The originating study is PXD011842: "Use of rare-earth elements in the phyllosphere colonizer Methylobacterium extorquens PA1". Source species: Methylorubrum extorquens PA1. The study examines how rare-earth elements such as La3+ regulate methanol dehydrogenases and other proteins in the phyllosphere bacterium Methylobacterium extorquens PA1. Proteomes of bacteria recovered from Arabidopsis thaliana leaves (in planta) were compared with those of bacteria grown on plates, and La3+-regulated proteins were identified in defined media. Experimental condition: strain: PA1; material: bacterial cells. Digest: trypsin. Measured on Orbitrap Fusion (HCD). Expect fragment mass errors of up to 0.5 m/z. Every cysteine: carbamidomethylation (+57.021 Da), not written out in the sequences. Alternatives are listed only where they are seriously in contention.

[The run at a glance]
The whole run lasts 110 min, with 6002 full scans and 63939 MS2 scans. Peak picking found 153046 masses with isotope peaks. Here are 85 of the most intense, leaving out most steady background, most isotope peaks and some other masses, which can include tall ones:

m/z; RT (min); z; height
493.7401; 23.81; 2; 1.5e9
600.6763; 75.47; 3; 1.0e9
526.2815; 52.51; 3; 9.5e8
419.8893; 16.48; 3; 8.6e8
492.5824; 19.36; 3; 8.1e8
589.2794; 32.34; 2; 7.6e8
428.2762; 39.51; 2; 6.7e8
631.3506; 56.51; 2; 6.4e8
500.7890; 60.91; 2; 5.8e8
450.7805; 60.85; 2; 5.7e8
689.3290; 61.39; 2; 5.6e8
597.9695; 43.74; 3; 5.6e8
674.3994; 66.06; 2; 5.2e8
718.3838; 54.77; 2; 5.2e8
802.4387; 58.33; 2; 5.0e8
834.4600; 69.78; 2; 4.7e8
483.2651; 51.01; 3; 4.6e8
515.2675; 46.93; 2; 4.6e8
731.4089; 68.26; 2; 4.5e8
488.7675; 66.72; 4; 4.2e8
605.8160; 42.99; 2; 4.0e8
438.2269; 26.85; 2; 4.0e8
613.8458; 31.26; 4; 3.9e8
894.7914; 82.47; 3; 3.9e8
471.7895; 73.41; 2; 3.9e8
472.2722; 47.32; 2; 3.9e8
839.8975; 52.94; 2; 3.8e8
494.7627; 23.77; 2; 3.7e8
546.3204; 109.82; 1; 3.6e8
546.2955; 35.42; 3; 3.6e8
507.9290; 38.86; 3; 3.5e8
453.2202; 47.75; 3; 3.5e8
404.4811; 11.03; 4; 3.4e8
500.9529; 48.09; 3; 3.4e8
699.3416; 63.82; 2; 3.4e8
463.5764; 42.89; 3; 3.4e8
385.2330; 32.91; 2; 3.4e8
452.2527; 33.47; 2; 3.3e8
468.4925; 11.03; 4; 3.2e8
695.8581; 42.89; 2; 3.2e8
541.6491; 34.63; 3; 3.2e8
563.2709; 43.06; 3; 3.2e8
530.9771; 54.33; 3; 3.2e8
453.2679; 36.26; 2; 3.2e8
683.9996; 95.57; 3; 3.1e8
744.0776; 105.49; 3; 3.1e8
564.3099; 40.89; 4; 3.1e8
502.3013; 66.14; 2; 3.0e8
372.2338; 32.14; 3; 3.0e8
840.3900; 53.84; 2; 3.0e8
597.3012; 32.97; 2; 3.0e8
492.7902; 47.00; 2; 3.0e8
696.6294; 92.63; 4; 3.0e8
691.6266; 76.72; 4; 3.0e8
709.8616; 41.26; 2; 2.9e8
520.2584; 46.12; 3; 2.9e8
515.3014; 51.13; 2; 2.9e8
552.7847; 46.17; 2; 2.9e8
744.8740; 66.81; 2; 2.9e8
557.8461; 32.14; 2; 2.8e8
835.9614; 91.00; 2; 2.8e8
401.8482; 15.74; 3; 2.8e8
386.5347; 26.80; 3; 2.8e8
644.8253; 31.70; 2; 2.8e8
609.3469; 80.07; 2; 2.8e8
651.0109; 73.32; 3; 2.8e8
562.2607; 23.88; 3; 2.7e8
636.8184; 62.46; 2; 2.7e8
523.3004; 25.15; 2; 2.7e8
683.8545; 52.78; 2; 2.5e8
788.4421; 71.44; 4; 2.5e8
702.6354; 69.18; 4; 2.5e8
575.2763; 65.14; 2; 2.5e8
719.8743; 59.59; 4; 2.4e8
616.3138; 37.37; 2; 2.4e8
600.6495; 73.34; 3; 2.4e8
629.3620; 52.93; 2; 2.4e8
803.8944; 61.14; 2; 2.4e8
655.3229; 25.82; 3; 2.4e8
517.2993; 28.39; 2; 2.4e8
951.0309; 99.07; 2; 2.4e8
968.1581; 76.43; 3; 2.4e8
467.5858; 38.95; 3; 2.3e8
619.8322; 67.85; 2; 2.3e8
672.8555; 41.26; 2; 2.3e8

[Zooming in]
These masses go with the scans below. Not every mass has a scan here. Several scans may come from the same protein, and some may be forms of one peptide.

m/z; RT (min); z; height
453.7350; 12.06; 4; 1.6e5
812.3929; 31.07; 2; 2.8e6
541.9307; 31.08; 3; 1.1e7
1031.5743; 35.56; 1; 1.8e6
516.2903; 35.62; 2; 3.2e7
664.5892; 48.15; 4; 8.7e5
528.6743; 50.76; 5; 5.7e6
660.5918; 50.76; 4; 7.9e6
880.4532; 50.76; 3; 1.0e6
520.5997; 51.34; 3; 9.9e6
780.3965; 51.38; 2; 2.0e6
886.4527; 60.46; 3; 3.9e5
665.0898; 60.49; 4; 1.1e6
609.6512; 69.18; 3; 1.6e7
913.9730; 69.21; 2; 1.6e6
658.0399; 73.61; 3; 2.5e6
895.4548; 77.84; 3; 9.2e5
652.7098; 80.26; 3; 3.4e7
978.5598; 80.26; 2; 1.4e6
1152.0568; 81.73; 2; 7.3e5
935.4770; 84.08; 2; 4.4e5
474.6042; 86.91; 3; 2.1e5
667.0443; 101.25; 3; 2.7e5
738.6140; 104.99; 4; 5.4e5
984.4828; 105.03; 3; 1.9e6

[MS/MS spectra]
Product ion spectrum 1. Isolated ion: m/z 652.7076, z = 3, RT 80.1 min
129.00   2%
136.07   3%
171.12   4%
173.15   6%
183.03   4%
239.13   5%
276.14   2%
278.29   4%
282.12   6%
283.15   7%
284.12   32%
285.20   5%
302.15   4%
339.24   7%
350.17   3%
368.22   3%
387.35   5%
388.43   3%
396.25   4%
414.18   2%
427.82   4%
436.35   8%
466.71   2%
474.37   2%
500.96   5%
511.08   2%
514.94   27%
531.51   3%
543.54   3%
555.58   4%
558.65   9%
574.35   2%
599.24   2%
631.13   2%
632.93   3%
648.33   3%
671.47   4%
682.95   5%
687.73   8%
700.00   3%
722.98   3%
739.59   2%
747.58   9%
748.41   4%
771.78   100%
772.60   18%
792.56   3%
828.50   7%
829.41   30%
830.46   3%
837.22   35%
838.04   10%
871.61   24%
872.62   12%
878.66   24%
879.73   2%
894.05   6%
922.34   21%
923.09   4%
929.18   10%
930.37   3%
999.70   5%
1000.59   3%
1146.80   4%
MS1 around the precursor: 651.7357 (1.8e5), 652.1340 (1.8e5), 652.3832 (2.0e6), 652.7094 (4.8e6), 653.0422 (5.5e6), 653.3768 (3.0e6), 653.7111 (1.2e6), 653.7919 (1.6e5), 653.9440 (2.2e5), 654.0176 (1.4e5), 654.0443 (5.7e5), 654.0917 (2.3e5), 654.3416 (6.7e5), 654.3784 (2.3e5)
Shortlist: {"IGIMPANIFKPGSVGIVSR": "99%"}
What each peak is:
b2 171.12
b3 284.12
y9++ 436.35
y4 474.37
y15+++ 514.94
y5 531.51
b10++ 543.54
y16+++ 558.65
y13++ 687.73
y14++ 722.98
y15++ 771.78
b8-H2O 792.56
y16++ 837.22
y9 871.61
y9 M+1 872.62
y18++ 922.34
y10 999.70
y10 M+1 1000.59
y11 1146.80

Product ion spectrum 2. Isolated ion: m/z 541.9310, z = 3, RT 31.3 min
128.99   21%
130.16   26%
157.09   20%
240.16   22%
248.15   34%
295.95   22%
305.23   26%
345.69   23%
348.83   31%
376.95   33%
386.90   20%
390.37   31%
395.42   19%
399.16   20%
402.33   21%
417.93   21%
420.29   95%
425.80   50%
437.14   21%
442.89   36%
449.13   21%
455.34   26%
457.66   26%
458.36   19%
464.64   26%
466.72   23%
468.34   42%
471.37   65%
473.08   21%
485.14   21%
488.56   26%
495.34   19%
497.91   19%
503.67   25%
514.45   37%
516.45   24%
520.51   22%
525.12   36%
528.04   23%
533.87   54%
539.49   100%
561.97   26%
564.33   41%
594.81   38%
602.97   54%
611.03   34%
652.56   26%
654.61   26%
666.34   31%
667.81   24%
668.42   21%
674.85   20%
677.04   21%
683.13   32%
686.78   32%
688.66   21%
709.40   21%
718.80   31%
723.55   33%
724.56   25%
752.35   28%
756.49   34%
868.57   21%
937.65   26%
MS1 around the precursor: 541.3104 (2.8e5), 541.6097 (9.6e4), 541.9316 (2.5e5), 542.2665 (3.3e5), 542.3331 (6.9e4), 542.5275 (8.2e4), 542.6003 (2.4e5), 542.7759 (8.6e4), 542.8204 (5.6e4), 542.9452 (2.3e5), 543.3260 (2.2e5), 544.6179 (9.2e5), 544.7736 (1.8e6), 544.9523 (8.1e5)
Shortlist: {"NGTFHSEQAIAYGTK": "99%"}
What each peak is:
y1-NH3 130.16
y2 248.15
y3 305.23
b4-H2O or y11+++ 402.33
b4 420.29
y4 468.34
y13+++ 485.14
y5 539.49
y11++ 602.97
y6 652.56
y7 723.55

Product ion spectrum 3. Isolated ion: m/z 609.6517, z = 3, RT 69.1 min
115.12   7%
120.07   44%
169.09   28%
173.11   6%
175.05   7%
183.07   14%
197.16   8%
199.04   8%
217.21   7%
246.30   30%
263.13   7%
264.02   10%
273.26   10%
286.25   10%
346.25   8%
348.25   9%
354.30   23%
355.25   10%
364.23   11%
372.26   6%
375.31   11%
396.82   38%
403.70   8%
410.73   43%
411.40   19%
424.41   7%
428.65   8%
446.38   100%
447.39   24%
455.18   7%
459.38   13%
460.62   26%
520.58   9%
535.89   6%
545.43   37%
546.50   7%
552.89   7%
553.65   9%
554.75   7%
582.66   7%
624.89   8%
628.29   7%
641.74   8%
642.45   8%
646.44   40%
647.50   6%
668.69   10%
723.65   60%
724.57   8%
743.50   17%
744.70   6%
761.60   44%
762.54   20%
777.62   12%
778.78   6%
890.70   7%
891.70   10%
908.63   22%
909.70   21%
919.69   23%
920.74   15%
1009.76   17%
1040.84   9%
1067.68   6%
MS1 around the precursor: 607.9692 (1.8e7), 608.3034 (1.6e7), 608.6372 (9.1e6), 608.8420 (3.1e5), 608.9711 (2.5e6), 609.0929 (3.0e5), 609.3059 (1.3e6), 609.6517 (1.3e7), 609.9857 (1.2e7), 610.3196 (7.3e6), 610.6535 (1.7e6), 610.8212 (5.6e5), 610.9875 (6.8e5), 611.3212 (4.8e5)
Shortlist: {"GGSTHLGLPVFDTVAEAR": "99%"}
What each peak is:
b2 115.12
immonium F 120.07
y2 246.30
y5++ 273.26
y3 375.31
b9++ 410.73
y4 446.38
y4 M+1 447.39
b10++ 460.62
y5 545.43
y5 M+1 546.50
y10++ 552.89
y6 646.44
y6 M+1 647.50
b8 723.65
b8 M+1 724.57
y7-H2O 743.50
y7 761.60
y7 M+1 762.54
y8 908.63
b10 919.69
b10 M+1 920.74

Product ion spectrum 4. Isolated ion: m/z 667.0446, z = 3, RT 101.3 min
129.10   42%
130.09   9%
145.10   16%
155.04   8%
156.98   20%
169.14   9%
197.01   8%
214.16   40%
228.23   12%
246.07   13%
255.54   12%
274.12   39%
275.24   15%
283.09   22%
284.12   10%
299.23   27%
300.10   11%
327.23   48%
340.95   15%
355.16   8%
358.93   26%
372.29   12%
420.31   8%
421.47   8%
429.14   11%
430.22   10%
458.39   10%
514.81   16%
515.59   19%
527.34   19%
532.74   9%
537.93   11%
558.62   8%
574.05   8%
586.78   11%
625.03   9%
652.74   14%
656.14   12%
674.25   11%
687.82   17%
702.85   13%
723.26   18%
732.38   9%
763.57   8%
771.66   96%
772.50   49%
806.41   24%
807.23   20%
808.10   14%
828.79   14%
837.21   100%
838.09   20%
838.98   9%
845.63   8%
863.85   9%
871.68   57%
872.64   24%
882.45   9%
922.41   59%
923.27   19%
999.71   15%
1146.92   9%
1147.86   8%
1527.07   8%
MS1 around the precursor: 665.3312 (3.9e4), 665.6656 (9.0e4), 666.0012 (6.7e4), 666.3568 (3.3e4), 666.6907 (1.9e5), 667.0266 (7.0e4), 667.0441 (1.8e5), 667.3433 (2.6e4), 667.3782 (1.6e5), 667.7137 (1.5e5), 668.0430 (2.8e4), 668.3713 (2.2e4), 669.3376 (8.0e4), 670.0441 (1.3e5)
Against scan 1, the neutral mass is about 43.01 Da heavier. Shared peaks include scan 1's y10, y11, y13++, y15++, y15+++, y16++, y16+++ and y18++. Shifted by that mass: that scan's b2 to 214.16, b3 to 327.23.
Shortlist: {"[Carbamyl]-IGIMPANIFKPGSVGIVSR": "90%"}
What each peak is:
a1 129.10
b1 or y1-H2O 156.98
b2-NH3 197.01
b2 214.16
a3 299.23
b3 327.23
b4 458.39
y15+++ 514.81
a5 527.34
y16+++ 558.62
y11++ 574.05
y13++ 687.82
y14++ or b7-NH3 723.26
b15++ 763.57
y15++ 771.66
y16++ 837.21
y9 871.68
y9 M+1 872.64
y18++ 922.41
y10 999.71
y11 1146.92
y11 M+1 1147.86

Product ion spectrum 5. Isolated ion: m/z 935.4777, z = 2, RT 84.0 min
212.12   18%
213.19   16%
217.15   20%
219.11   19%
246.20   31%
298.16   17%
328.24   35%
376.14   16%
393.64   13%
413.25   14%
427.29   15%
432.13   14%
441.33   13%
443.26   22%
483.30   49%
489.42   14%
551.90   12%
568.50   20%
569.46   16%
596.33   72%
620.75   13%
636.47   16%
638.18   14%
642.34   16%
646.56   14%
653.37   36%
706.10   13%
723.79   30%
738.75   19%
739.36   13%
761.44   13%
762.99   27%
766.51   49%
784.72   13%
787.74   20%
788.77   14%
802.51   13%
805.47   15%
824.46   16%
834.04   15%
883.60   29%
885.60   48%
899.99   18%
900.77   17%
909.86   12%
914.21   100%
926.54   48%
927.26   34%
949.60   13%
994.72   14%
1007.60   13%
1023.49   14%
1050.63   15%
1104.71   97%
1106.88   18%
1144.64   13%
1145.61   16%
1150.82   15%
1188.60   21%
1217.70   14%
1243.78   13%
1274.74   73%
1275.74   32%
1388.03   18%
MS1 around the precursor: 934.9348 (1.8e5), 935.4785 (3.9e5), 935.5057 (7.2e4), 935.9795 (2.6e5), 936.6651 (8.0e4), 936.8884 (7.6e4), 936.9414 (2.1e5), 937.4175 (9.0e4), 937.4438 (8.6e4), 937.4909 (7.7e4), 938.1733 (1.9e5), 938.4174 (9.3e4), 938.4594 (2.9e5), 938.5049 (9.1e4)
Relative to scan 3, this peptide measures about 43.01 Da heavier. The peaks in common include scan 3's y2 and y7. Shifted by that mass: that scan's b8 to 766.51.
Shortlist: {"[Carbamyl]-GGSTHLGLPVFDTVAEAR": "80%"}
What each peak is:
a3 217.15
y2 246.20
b4-H2O 328.24
b5 483.30
b6 596.33
y12++ 638.18
b7 653.37
y7 761.44
y14++ 762.99
b8 766.51
y17++ 885.60
p-H2O++ 926.54
y9 1007.60
y10 1104.71
y11 1217.70
y12 1274.74
y12 M+1 1275.74

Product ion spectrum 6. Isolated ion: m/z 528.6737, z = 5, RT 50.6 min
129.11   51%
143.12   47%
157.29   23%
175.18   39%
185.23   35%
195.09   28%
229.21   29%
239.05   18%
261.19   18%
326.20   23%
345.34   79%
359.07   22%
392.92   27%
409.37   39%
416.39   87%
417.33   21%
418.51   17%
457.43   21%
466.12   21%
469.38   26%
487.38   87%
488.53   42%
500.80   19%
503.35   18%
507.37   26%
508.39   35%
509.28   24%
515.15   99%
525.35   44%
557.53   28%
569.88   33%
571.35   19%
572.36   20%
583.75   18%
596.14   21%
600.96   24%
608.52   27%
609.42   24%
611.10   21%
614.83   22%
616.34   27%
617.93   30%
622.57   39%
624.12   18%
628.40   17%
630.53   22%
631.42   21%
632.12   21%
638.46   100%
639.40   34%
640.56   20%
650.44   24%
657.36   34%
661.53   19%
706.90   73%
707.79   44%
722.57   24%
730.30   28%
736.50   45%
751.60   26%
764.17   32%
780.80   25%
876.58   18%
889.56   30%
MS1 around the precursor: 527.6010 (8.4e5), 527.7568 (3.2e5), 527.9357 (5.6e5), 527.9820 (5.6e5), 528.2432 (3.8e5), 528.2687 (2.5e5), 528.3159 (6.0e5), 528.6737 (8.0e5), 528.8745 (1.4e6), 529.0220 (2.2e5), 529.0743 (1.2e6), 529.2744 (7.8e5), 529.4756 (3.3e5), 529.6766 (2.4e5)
Shortlist: {"MGHAGAIISGGKGGAEDKIAAMEAAGIR": "99%"}
What each peak is:
y1 175.18
b3 326.20
y3 345.34
y4 416.39
y4 M+1 417.33
y5-H2O 469.38
y5 487.38
b6-H2O 507.37
b6 525.35
y6 616.34
b7 638.46
b7 M+1 639.40
y16++ 780.80
y9 889.56

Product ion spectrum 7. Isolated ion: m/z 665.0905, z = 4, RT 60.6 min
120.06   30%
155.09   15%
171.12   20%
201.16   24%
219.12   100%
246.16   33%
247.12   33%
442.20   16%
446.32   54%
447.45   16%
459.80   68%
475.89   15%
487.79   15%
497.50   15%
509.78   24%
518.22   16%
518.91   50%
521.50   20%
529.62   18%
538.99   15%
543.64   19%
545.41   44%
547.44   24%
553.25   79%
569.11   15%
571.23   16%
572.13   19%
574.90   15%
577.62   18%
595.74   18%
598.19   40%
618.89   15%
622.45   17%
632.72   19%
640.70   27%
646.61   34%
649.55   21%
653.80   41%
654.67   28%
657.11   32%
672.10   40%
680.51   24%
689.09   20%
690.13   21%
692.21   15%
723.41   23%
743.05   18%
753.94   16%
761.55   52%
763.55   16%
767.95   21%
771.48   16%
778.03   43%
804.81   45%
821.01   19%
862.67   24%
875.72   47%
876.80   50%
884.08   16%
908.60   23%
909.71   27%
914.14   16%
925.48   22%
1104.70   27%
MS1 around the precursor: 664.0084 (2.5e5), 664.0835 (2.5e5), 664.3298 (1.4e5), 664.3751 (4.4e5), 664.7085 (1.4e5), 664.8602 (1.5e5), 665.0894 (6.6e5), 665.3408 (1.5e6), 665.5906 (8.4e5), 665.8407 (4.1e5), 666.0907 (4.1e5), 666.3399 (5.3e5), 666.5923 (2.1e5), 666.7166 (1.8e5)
Compared with scan 3, the neutral mass is about 830.40 Da heavier. The peaks in common include scan 3's y2, y4, y5, y6, y7 and y8. Moved by the same mass, divided by the ion's charge: scan 3's b10++ to 875.72 (b19++ here).
Shortlist: {"M[Oxidation]VGGTSPGKGGSTHLGLPVFDTVAEAR": "90%"}
What each peak is:
a2 219.12
y2 246.16
y4 446.32
y4 M+1 447.45
b17+++ 518.91
y5 545.41
y6 646.61
y7 761.55
b19++ 875.72
y8 908.60
y18++ 914.14
y10 1104.70

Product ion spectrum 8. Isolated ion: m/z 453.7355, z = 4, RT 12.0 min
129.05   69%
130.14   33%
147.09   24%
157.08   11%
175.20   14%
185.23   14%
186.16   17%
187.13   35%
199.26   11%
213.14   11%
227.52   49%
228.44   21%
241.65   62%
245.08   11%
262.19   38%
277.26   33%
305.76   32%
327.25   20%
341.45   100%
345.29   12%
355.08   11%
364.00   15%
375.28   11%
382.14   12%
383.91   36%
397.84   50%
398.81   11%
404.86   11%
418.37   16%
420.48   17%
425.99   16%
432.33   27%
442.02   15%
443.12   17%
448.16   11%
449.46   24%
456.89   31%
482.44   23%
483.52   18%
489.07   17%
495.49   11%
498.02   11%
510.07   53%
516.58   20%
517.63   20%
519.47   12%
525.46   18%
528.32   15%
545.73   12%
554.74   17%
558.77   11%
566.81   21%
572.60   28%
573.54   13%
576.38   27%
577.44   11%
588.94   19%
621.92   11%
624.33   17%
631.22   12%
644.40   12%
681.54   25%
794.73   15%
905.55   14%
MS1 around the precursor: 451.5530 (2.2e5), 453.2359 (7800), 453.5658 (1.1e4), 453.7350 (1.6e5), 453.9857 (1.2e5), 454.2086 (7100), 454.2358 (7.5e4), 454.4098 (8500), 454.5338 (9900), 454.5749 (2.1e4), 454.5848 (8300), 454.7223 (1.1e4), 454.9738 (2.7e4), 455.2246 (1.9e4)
Shortlist: {"RMGHAGAIISGGKGGAEDK": "99%"}
What each peak is:
a1 or y1-H2O 129.05
y1 147.09
b4++ 241.65
y2 262.19
b5++ 277.26
b6++ 305.76
b3-H2O 327.25
b7++ 341.45
b3 345.29
b8++ 397.84
p-H2O++++ 449.46
b4 482.44
b10++ 498.02
y11++ 510.07
y5 519.47
y6 576.38
y6 M+1 577.44
b7 681.54
y10 905.55

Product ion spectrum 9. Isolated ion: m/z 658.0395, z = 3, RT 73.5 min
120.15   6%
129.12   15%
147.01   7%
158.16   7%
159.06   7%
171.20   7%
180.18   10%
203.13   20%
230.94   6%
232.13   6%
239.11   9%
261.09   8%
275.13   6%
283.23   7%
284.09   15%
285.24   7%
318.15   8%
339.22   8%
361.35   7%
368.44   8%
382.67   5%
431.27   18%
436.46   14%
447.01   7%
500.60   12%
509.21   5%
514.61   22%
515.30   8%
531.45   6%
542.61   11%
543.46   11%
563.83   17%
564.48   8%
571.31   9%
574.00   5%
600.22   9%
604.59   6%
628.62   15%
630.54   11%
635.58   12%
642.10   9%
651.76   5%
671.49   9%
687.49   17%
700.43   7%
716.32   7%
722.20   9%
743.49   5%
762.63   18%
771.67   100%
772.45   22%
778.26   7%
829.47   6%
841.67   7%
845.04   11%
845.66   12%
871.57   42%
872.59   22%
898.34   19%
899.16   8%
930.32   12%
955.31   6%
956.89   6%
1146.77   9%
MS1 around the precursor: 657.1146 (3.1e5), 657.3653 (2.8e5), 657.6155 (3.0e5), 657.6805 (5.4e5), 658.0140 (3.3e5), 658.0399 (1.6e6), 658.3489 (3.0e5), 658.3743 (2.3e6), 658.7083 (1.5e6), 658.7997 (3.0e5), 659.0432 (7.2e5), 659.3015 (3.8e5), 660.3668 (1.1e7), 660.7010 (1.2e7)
Relative to scan 1, the neutral mass is about 16.00 Da heavier. The peaks in common include scan 1's b2, b3, y5, y9, y9++, y11, y13++ and y15++. Moved by the same mass, divided by the ion's charge: scan 1's y16++ to 845.04, y16+++ to 563.83, y18++ to 930.32.
Shortlist: {"IGIM[Oxidation]PANIFKPGSVGIVSR": "99%"}
What each peak is:
immonium F 120.15
y1-NH3 158.16
b2 171.20
b3 284.09
y3 361.35
b4 431.27
y9++ 436.46
y10++ 500.60
y5 531.45
b10-H2O++ 542.61
y16+++ 563.83
y11++ 574.00
b11++ 600.22
b12++ 628.62
y6 or y12++ 630.54
y13++ 687.49
y7-NH3 700.43
y15-H2O++ 762.63
y15++ 771.67
y16++ 845.04
y9 871.57
y9 M+1 872.59
y18++ 930.32
y11 1146.77

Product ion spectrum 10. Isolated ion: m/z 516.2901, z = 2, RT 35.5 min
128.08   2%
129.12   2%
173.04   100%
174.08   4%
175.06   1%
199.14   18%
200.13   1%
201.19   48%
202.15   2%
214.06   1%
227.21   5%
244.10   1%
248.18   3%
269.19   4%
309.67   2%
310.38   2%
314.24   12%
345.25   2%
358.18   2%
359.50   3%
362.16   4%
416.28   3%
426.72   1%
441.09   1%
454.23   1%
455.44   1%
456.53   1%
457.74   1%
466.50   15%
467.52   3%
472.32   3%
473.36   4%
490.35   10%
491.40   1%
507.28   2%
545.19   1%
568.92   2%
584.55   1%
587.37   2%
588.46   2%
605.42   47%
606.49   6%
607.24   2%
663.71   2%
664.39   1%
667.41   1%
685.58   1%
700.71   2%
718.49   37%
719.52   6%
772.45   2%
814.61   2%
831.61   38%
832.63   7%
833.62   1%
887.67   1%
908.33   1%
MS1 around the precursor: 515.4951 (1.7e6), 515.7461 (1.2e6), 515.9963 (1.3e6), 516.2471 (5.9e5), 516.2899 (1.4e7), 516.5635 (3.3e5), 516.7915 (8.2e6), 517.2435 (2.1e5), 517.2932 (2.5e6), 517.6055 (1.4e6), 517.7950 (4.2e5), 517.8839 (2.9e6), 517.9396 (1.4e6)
Shortlist: {"SILIDQNTK": "99%"}
What each peak is:
a2 173.04
b2 201.19
y2 248.18
b3 314.24
y3 362.16
y7++ 416.28
y4-H2O 472.32
y4 490.35
y4 M+1 491.40
y5-NH3 588.46
y5 605.42
y5 M+1 606.49
y6 718.49
y6 M+1 719.52
y7-NH3 814.61
y7 831.61
y7 M+1 832.63

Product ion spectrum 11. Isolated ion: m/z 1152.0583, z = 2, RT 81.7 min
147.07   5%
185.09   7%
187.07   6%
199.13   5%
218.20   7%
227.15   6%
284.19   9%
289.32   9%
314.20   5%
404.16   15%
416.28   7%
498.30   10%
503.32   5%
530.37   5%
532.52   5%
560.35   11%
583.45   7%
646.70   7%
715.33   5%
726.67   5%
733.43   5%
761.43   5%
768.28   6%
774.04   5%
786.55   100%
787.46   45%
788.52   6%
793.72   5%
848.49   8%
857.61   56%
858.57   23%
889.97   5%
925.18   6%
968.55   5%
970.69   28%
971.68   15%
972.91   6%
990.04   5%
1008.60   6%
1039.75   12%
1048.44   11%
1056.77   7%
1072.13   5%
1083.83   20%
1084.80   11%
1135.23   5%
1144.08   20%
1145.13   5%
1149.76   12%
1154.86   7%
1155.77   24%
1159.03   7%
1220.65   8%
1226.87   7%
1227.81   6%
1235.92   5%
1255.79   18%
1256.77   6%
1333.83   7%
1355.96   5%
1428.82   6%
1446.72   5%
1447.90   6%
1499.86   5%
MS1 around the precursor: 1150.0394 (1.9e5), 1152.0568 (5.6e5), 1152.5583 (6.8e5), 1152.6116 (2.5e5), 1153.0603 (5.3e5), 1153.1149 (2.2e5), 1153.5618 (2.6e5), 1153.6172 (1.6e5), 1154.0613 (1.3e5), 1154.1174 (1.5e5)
Shortlist: {"ASQKTQSSPSFAHAAACQNRR": "65%"}
What each peak is:
b5-H2O 498.30
y5 733.43
y6-H2O 786.55
y6-H2O M+1 787.46
y7-H2O 857.61
y7-H2O M+1 858.57
y9 1083.83
y9 M+1 1084.80
b11 1149.76
y10 1154.86
b12 1220.65
b14 1428.82
b15 1499.86

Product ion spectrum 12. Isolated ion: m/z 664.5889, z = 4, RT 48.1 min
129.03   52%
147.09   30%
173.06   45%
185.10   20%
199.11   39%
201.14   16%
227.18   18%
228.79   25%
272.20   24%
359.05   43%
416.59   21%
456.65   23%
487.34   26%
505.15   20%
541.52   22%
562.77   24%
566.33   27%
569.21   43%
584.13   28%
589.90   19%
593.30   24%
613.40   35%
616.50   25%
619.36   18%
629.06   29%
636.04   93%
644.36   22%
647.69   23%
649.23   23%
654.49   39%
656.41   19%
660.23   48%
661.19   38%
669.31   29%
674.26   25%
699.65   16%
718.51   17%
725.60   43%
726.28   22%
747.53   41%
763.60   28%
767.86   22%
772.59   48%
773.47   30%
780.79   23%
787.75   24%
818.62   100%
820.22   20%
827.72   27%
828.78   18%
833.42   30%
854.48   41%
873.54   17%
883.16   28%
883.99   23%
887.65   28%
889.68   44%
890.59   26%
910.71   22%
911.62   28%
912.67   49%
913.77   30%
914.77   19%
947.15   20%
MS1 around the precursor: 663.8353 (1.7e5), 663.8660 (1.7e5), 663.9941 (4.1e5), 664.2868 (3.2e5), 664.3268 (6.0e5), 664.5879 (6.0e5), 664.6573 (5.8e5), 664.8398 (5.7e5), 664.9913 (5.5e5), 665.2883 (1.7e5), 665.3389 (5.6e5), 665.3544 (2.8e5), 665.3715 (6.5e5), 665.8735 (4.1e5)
Compared with scan 6, the neutral mass is about 15.99 Da heavier. Recurring here: that scan's y4, y5, y6, y9 and y16++. Moved by the same mass: that scan's b6 to 541.52, b7 to 654.49.
Shortlist: {"M[Oxidation]GHAGAIISGGKGGAEDKIAAMEAAGIR": "98%"}
What each peak is:
y4 416.59
b10++ 456.65
y5 487.34
b6 541.52
y6 616.50
b7 654.49
p-H2O++++ 660.23
y7 747.53
b17++ 763.60
y16++ 780.79
y8 818.62
b18++ 827.72
b9 854.48
y9 889.68
y9 M+1 890.59
b20-H2O++ 910.71
b10 911.62

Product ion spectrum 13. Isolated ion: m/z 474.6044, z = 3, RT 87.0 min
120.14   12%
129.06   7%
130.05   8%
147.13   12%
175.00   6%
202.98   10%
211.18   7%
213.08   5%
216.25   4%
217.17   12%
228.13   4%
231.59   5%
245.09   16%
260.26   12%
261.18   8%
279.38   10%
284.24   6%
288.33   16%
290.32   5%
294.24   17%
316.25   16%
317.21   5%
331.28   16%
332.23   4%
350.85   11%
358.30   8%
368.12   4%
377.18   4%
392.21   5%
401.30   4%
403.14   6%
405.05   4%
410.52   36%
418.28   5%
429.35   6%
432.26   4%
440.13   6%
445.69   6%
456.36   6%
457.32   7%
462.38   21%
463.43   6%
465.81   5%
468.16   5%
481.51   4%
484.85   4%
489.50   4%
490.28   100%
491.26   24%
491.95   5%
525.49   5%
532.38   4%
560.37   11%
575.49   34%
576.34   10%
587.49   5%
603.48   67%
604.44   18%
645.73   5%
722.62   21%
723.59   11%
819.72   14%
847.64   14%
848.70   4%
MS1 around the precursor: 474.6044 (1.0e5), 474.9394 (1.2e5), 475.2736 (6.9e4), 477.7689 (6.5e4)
Shortlist: {"ARFDLPFIMAIK": "99%"}
What each peak is:
immonium F 120.14
y1 147.13
b2-NH3 211.18
b2 228.13
y2 260.26
y5++ 288.33
y3 331.28
b6++ 350.85
b3-NH3 358.30
y7++ 410.52
y4 462.38
y4 M+1 463.43
b4 490.28
b4 M+1 491.26
y5 575.49
y5 M+1 576.34
b5 603.48
b5 M+1 604.44
y6 722.62
y6 M+1 723.59
y7 819.72
b7 847.64
b7 M+1 848.70

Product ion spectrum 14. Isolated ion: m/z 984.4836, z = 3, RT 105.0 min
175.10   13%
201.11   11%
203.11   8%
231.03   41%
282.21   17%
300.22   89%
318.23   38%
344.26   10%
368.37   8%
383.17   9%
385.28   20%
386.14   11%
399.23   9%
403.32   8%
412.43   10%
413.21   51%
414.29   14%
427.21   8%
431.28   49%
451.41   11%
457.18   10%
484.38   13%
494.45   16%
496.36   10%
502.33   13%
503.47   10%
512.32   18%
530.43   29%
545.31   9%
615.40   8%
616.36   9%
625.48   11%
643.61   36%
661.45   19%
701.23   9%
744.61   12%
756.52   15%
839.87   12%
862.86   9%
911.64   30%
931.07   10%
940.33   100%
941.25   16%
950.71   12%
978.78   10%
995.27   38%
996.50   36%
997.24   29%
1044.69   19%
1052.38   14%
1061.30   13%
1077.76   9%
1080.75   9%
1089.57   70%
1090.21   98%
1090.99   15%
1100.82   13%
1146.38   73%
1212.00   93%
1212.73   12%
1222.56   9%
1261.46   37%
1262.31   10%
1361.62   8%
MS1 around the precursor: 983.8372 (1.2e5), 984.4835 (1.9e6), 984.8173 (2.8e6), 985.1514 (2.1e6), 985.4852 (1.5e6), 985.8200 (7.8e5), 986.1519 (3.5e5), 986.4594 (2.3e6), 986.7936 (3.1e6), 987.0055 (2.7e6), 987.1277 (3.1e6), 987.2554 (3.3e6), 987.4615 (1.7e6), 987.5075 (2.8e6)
Shortlist: {"TESIVMIGEIGGSAEEEAAQFLADEAKR": "99%"}
What each peak is:
y1 175.10
a2 203.11
b3-H2O 300.22
b3 318.23
a4 403.32
b4-H2O 413.21
b4-H2O M+1 414.29
b4 431.28
a5 502.33
b5-H2O 512.32
b5 530.43
b6 661.45
b7-H2O 756.52
y15++ 839.87
y17++ 911.64
y18-H2O++ 931.07
y18++ 940.33
p-H2O+++ 978.78
y20++ 1061.30
y9 1077.76
y21-H2O++ 1080.75
y21++ 1089.57
y22++ 1146.38
y23++ 1212.00
y24++ 1261.46
y26++ 1361.62

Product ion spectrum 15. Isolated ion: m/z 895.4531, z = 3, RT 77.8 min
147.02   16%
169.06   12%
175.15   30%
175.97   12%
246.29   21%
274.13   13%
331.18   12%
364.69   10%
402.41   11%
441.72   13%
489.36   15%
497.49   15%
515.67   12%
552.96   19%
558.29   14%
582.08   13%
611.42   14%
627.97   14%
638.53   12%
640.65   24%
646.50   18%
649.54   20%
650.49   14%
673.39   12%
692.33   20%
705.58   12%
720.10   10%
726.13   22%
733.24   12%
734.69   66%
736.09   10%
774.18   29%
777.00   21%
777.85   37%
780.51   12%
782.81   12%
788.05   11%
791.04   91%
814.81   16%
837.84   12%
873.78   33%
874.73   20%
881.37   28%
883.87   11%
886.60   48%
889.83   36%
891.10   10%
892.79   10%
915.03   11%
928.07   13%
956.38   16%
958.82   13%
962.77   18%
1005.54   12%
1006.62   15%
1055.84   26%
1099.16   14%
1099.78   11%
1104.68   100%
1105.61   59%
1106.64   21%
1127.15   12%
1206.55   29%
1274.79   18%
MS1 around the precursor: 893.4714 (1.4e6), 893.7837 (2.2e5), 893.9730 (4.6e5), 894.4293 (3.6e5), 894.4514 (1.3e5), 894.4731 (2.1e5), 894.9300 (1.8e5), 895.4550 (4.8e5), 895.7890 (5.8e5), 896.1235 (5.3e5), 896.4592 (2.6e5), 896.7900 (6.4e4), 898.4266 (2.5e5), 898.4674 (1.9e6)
Relative to scan 7, this peptide measures about 27.00 Da heavier. Shared peaks include that scan's y2, y6 and y10.
Shortlist: {"[Carbamyl]-MVGGTSPGKGGSTHLGLPVFDTVAEAR": "85%"}
What each peak is:
b1 or y1 175.15
y2 246.29
b2 274.13
b3 331.18
b5 489.36
y10++ 552.96
b6-H2O 558.29
y6 646.50
b14++ 649.54
b7 673.39
b16++ 734.69
b17++ 791.04
y26+++ or b26+++ 837.84
p-H2O+++ 889.83
b20++ 962.77
y20++ 1006.62
y10 1104.68
y10 M+1 1105.61
y25++ 1206.55
y12 1274.79

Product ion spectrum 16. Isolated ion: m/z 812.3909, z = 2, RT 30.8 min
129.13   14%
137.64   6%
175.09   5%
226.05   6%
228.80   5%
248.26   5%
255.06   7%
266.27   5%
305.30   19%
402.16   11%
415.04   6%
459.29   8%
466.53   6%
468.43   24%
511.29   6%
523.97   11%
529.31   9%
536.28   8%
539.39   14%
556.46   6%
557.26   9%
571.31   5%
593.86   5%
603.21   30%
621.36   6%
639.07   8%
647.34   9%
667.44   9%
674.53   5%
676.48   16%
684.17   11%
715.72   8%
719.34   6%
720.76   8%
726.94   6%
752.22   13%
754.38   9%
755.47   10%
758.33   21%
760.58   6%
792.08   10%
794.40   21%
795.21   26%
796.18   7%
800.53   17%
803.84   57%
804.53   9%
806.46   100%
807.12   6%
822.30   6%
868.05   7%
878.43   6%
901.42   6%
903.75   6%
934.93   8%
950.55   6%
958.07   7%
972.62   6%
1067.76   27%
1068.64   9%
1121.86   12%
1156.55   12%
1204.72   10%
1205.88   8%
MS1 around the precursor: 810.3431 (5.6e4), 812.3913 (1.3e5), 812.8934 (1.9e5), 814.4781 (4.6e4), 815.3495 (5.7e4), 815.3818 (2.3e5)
Same neutral mass as scan 2, at another charge and at about the same time. Recurring here: that scan's y2, y3, y4, y5 and y11++.
Shortlist: {"NGTFHSEQAIAYGTK": "99%"}
What each peak is:
y1-H2O 129.13
y2 248.26
b3-H2O 255.06
y3 305.30
b4-H2O 402.16
y4 468.43
a5 529.31
y5 539.39
b5 557.26
y11++ 603.21
y12-H2O++ 667.44
y12++ 676.48
y13++ 726.94
b7-H2O or y14++ 755.47
p-H2O++ 803.84
b8 901.42
b9 972.62
y10 1067.76
b11 1156.55
y11 1204.72
y11 M+1 1205.88

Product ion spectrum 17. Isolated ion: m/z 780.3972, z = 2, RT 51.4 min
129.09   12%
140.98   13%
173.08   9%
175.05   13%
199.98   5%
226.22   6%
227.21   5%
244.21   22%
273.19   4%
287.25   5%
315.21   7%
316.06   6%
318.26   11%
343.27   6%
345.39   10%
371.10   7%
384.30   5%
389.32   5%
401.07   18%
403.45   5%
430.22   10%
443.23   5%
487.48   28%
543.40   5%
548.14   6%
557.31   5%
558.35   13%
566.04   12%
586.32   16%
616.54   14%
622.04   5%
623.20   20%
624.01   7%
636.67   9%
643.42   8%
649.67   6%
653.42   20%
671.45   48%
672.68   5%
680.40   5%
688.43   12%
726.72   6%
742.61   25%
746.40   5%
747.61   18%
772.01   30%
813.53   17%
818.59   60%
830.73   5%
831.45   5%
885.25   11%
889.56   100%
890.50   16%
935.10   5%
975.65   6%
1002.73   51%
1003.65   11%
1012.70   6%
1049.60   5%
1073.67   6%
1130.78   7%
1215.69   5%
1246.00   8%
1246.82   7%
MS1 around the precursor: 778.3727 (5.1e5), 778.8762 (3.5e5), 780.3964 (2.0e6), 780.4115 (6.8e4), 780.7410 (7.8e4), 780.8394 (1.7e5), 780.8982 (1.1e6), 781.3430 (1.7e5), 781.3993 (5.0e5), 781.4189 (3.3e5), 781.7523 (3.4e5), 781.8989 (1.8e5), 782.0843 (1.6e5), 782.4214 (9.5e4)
Compared with scan 6, the neutral mass is about 1079.55 Da lighter. Recurring here: scan 6's y1, y3, y5, y6 and y9.
Shortlist: {"GGAEDKIAAMEAAGIR": "98%"}
What each peak is:
y1 175.05
a4 287.25
b4 315.21
y3 345.39
y8-H2O++ 401.07
b5 430.22
y5 487.48
b6 558.35
y11++ 566.04
y6 616.54
a7 643.42
b7-H2O 653.42
b7 671.45
b8 742.61
y7 747.61
b9 813.53
y8 818.59
y9 889.56
y9 M+1 890.50
y10 1002.73
y10 M+1 1003.65
b11 1073.67
y11 1130.78
b13 1215.69
y12 1246.00
y12 M+1 1246.82

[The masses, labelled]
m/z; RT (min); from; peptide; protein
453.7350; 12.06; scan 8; RMGHAGAIISGGKGGAEDK; sucD
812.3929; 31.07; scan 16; NGTFHSEQAIAYGTK; sucD
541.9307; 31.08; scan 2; NGTFHSEQAIAYGTK; sucD
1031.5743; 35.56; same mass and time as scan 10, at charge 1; SILIDQNTK; sucD
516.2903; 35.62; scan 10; SILIDQNTK; sucD
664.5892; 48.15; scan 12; M[Oxidation]GHAGAIISGGKGGAEDKIAAMEAAGIR; sucD
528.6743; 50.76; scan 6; MGHAGAIISGGKGGAEDKIAAMEAAGIR; sucD
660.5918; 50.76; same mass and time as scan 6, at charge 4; MGHAGAIISGGKGGAEDKIAAMEAAGIR; sucD
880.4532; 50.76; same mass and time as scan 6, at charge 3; MGHAGAIISGGKGGAEDKIAAMEAAGIR; sucD
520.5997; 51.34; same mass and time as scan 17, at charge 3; GGAEDKIAAMEAAGIR; sucD
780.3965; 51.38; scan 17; GGAEDKIAAMEAAGIR; sucD
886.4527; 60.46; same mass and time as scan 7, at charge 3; M[Oxidation]VGGTSPGKGGSTHLGLPVFDTVAEAR; sucD
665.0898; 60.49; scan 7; M[Oxidation]VGGTSPGKGGSTHLGLPVFDTVAEAR; sucD
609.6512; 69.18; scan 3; GGSTHLGLPVFDTVAEAR; sucD
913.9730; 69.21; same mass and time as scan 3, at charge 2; GGSTHLGLPVFDTVAEAR; sucD
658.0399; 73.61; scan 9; IGIM[Oxidation]PANIFKPGSVGIVSR; sucD
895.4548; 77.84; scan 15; [Carbamyl]-MVGGTSPGKGGSTHLGLPVFDTVAEAR; sucD
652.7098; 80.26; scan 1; IGIMPANIFKPGSVGIVSR; sucD
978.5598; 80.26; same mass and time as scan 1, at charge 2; IGIMPANIFKPGSVGIVSR; sucD
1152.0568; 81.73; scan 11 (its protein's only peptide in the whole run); ASQKTQSSPSFAHAAACQNRR (uncertain); Uncharacterized protein (A0AAX3WQD4), if the peptide is right (rests on one peptide)
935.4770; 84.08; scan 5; [Carbamyl]-GGSTHLGLPVFDTVAEAR (uncertain); sucD, if the peptide is right
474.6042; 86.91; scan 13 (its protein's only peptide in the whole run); ARFDLPFIMAIK; puuE (rests on one peptide)
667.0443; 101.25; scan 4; [Carbamyl]-IGIMPANIFKPGSVGIVSR; sucD
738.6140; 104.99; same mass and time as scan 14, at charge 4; TESIVMIGEIGGSAEEEAAQFLADEAKR; sucD
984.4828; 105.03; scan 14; TESIVMIGEIGGSAEEEAAQFLADEAKR; sucD

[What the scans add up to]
- Scans 1, 2, 3, 4, 6, 7, 8, 9, 10, 12, 14, 15, 16 and 17: 9 peptides of Succinate--CoA ligase [ADP-forming] subunit alpha (sucD, A0AAX3WME1, Methylorubrum extorquens). These scans cover residues 2-10, 20-61, 135-153, 201-228 and 248-276 of its 295 residues. Scan 5 may belong here too.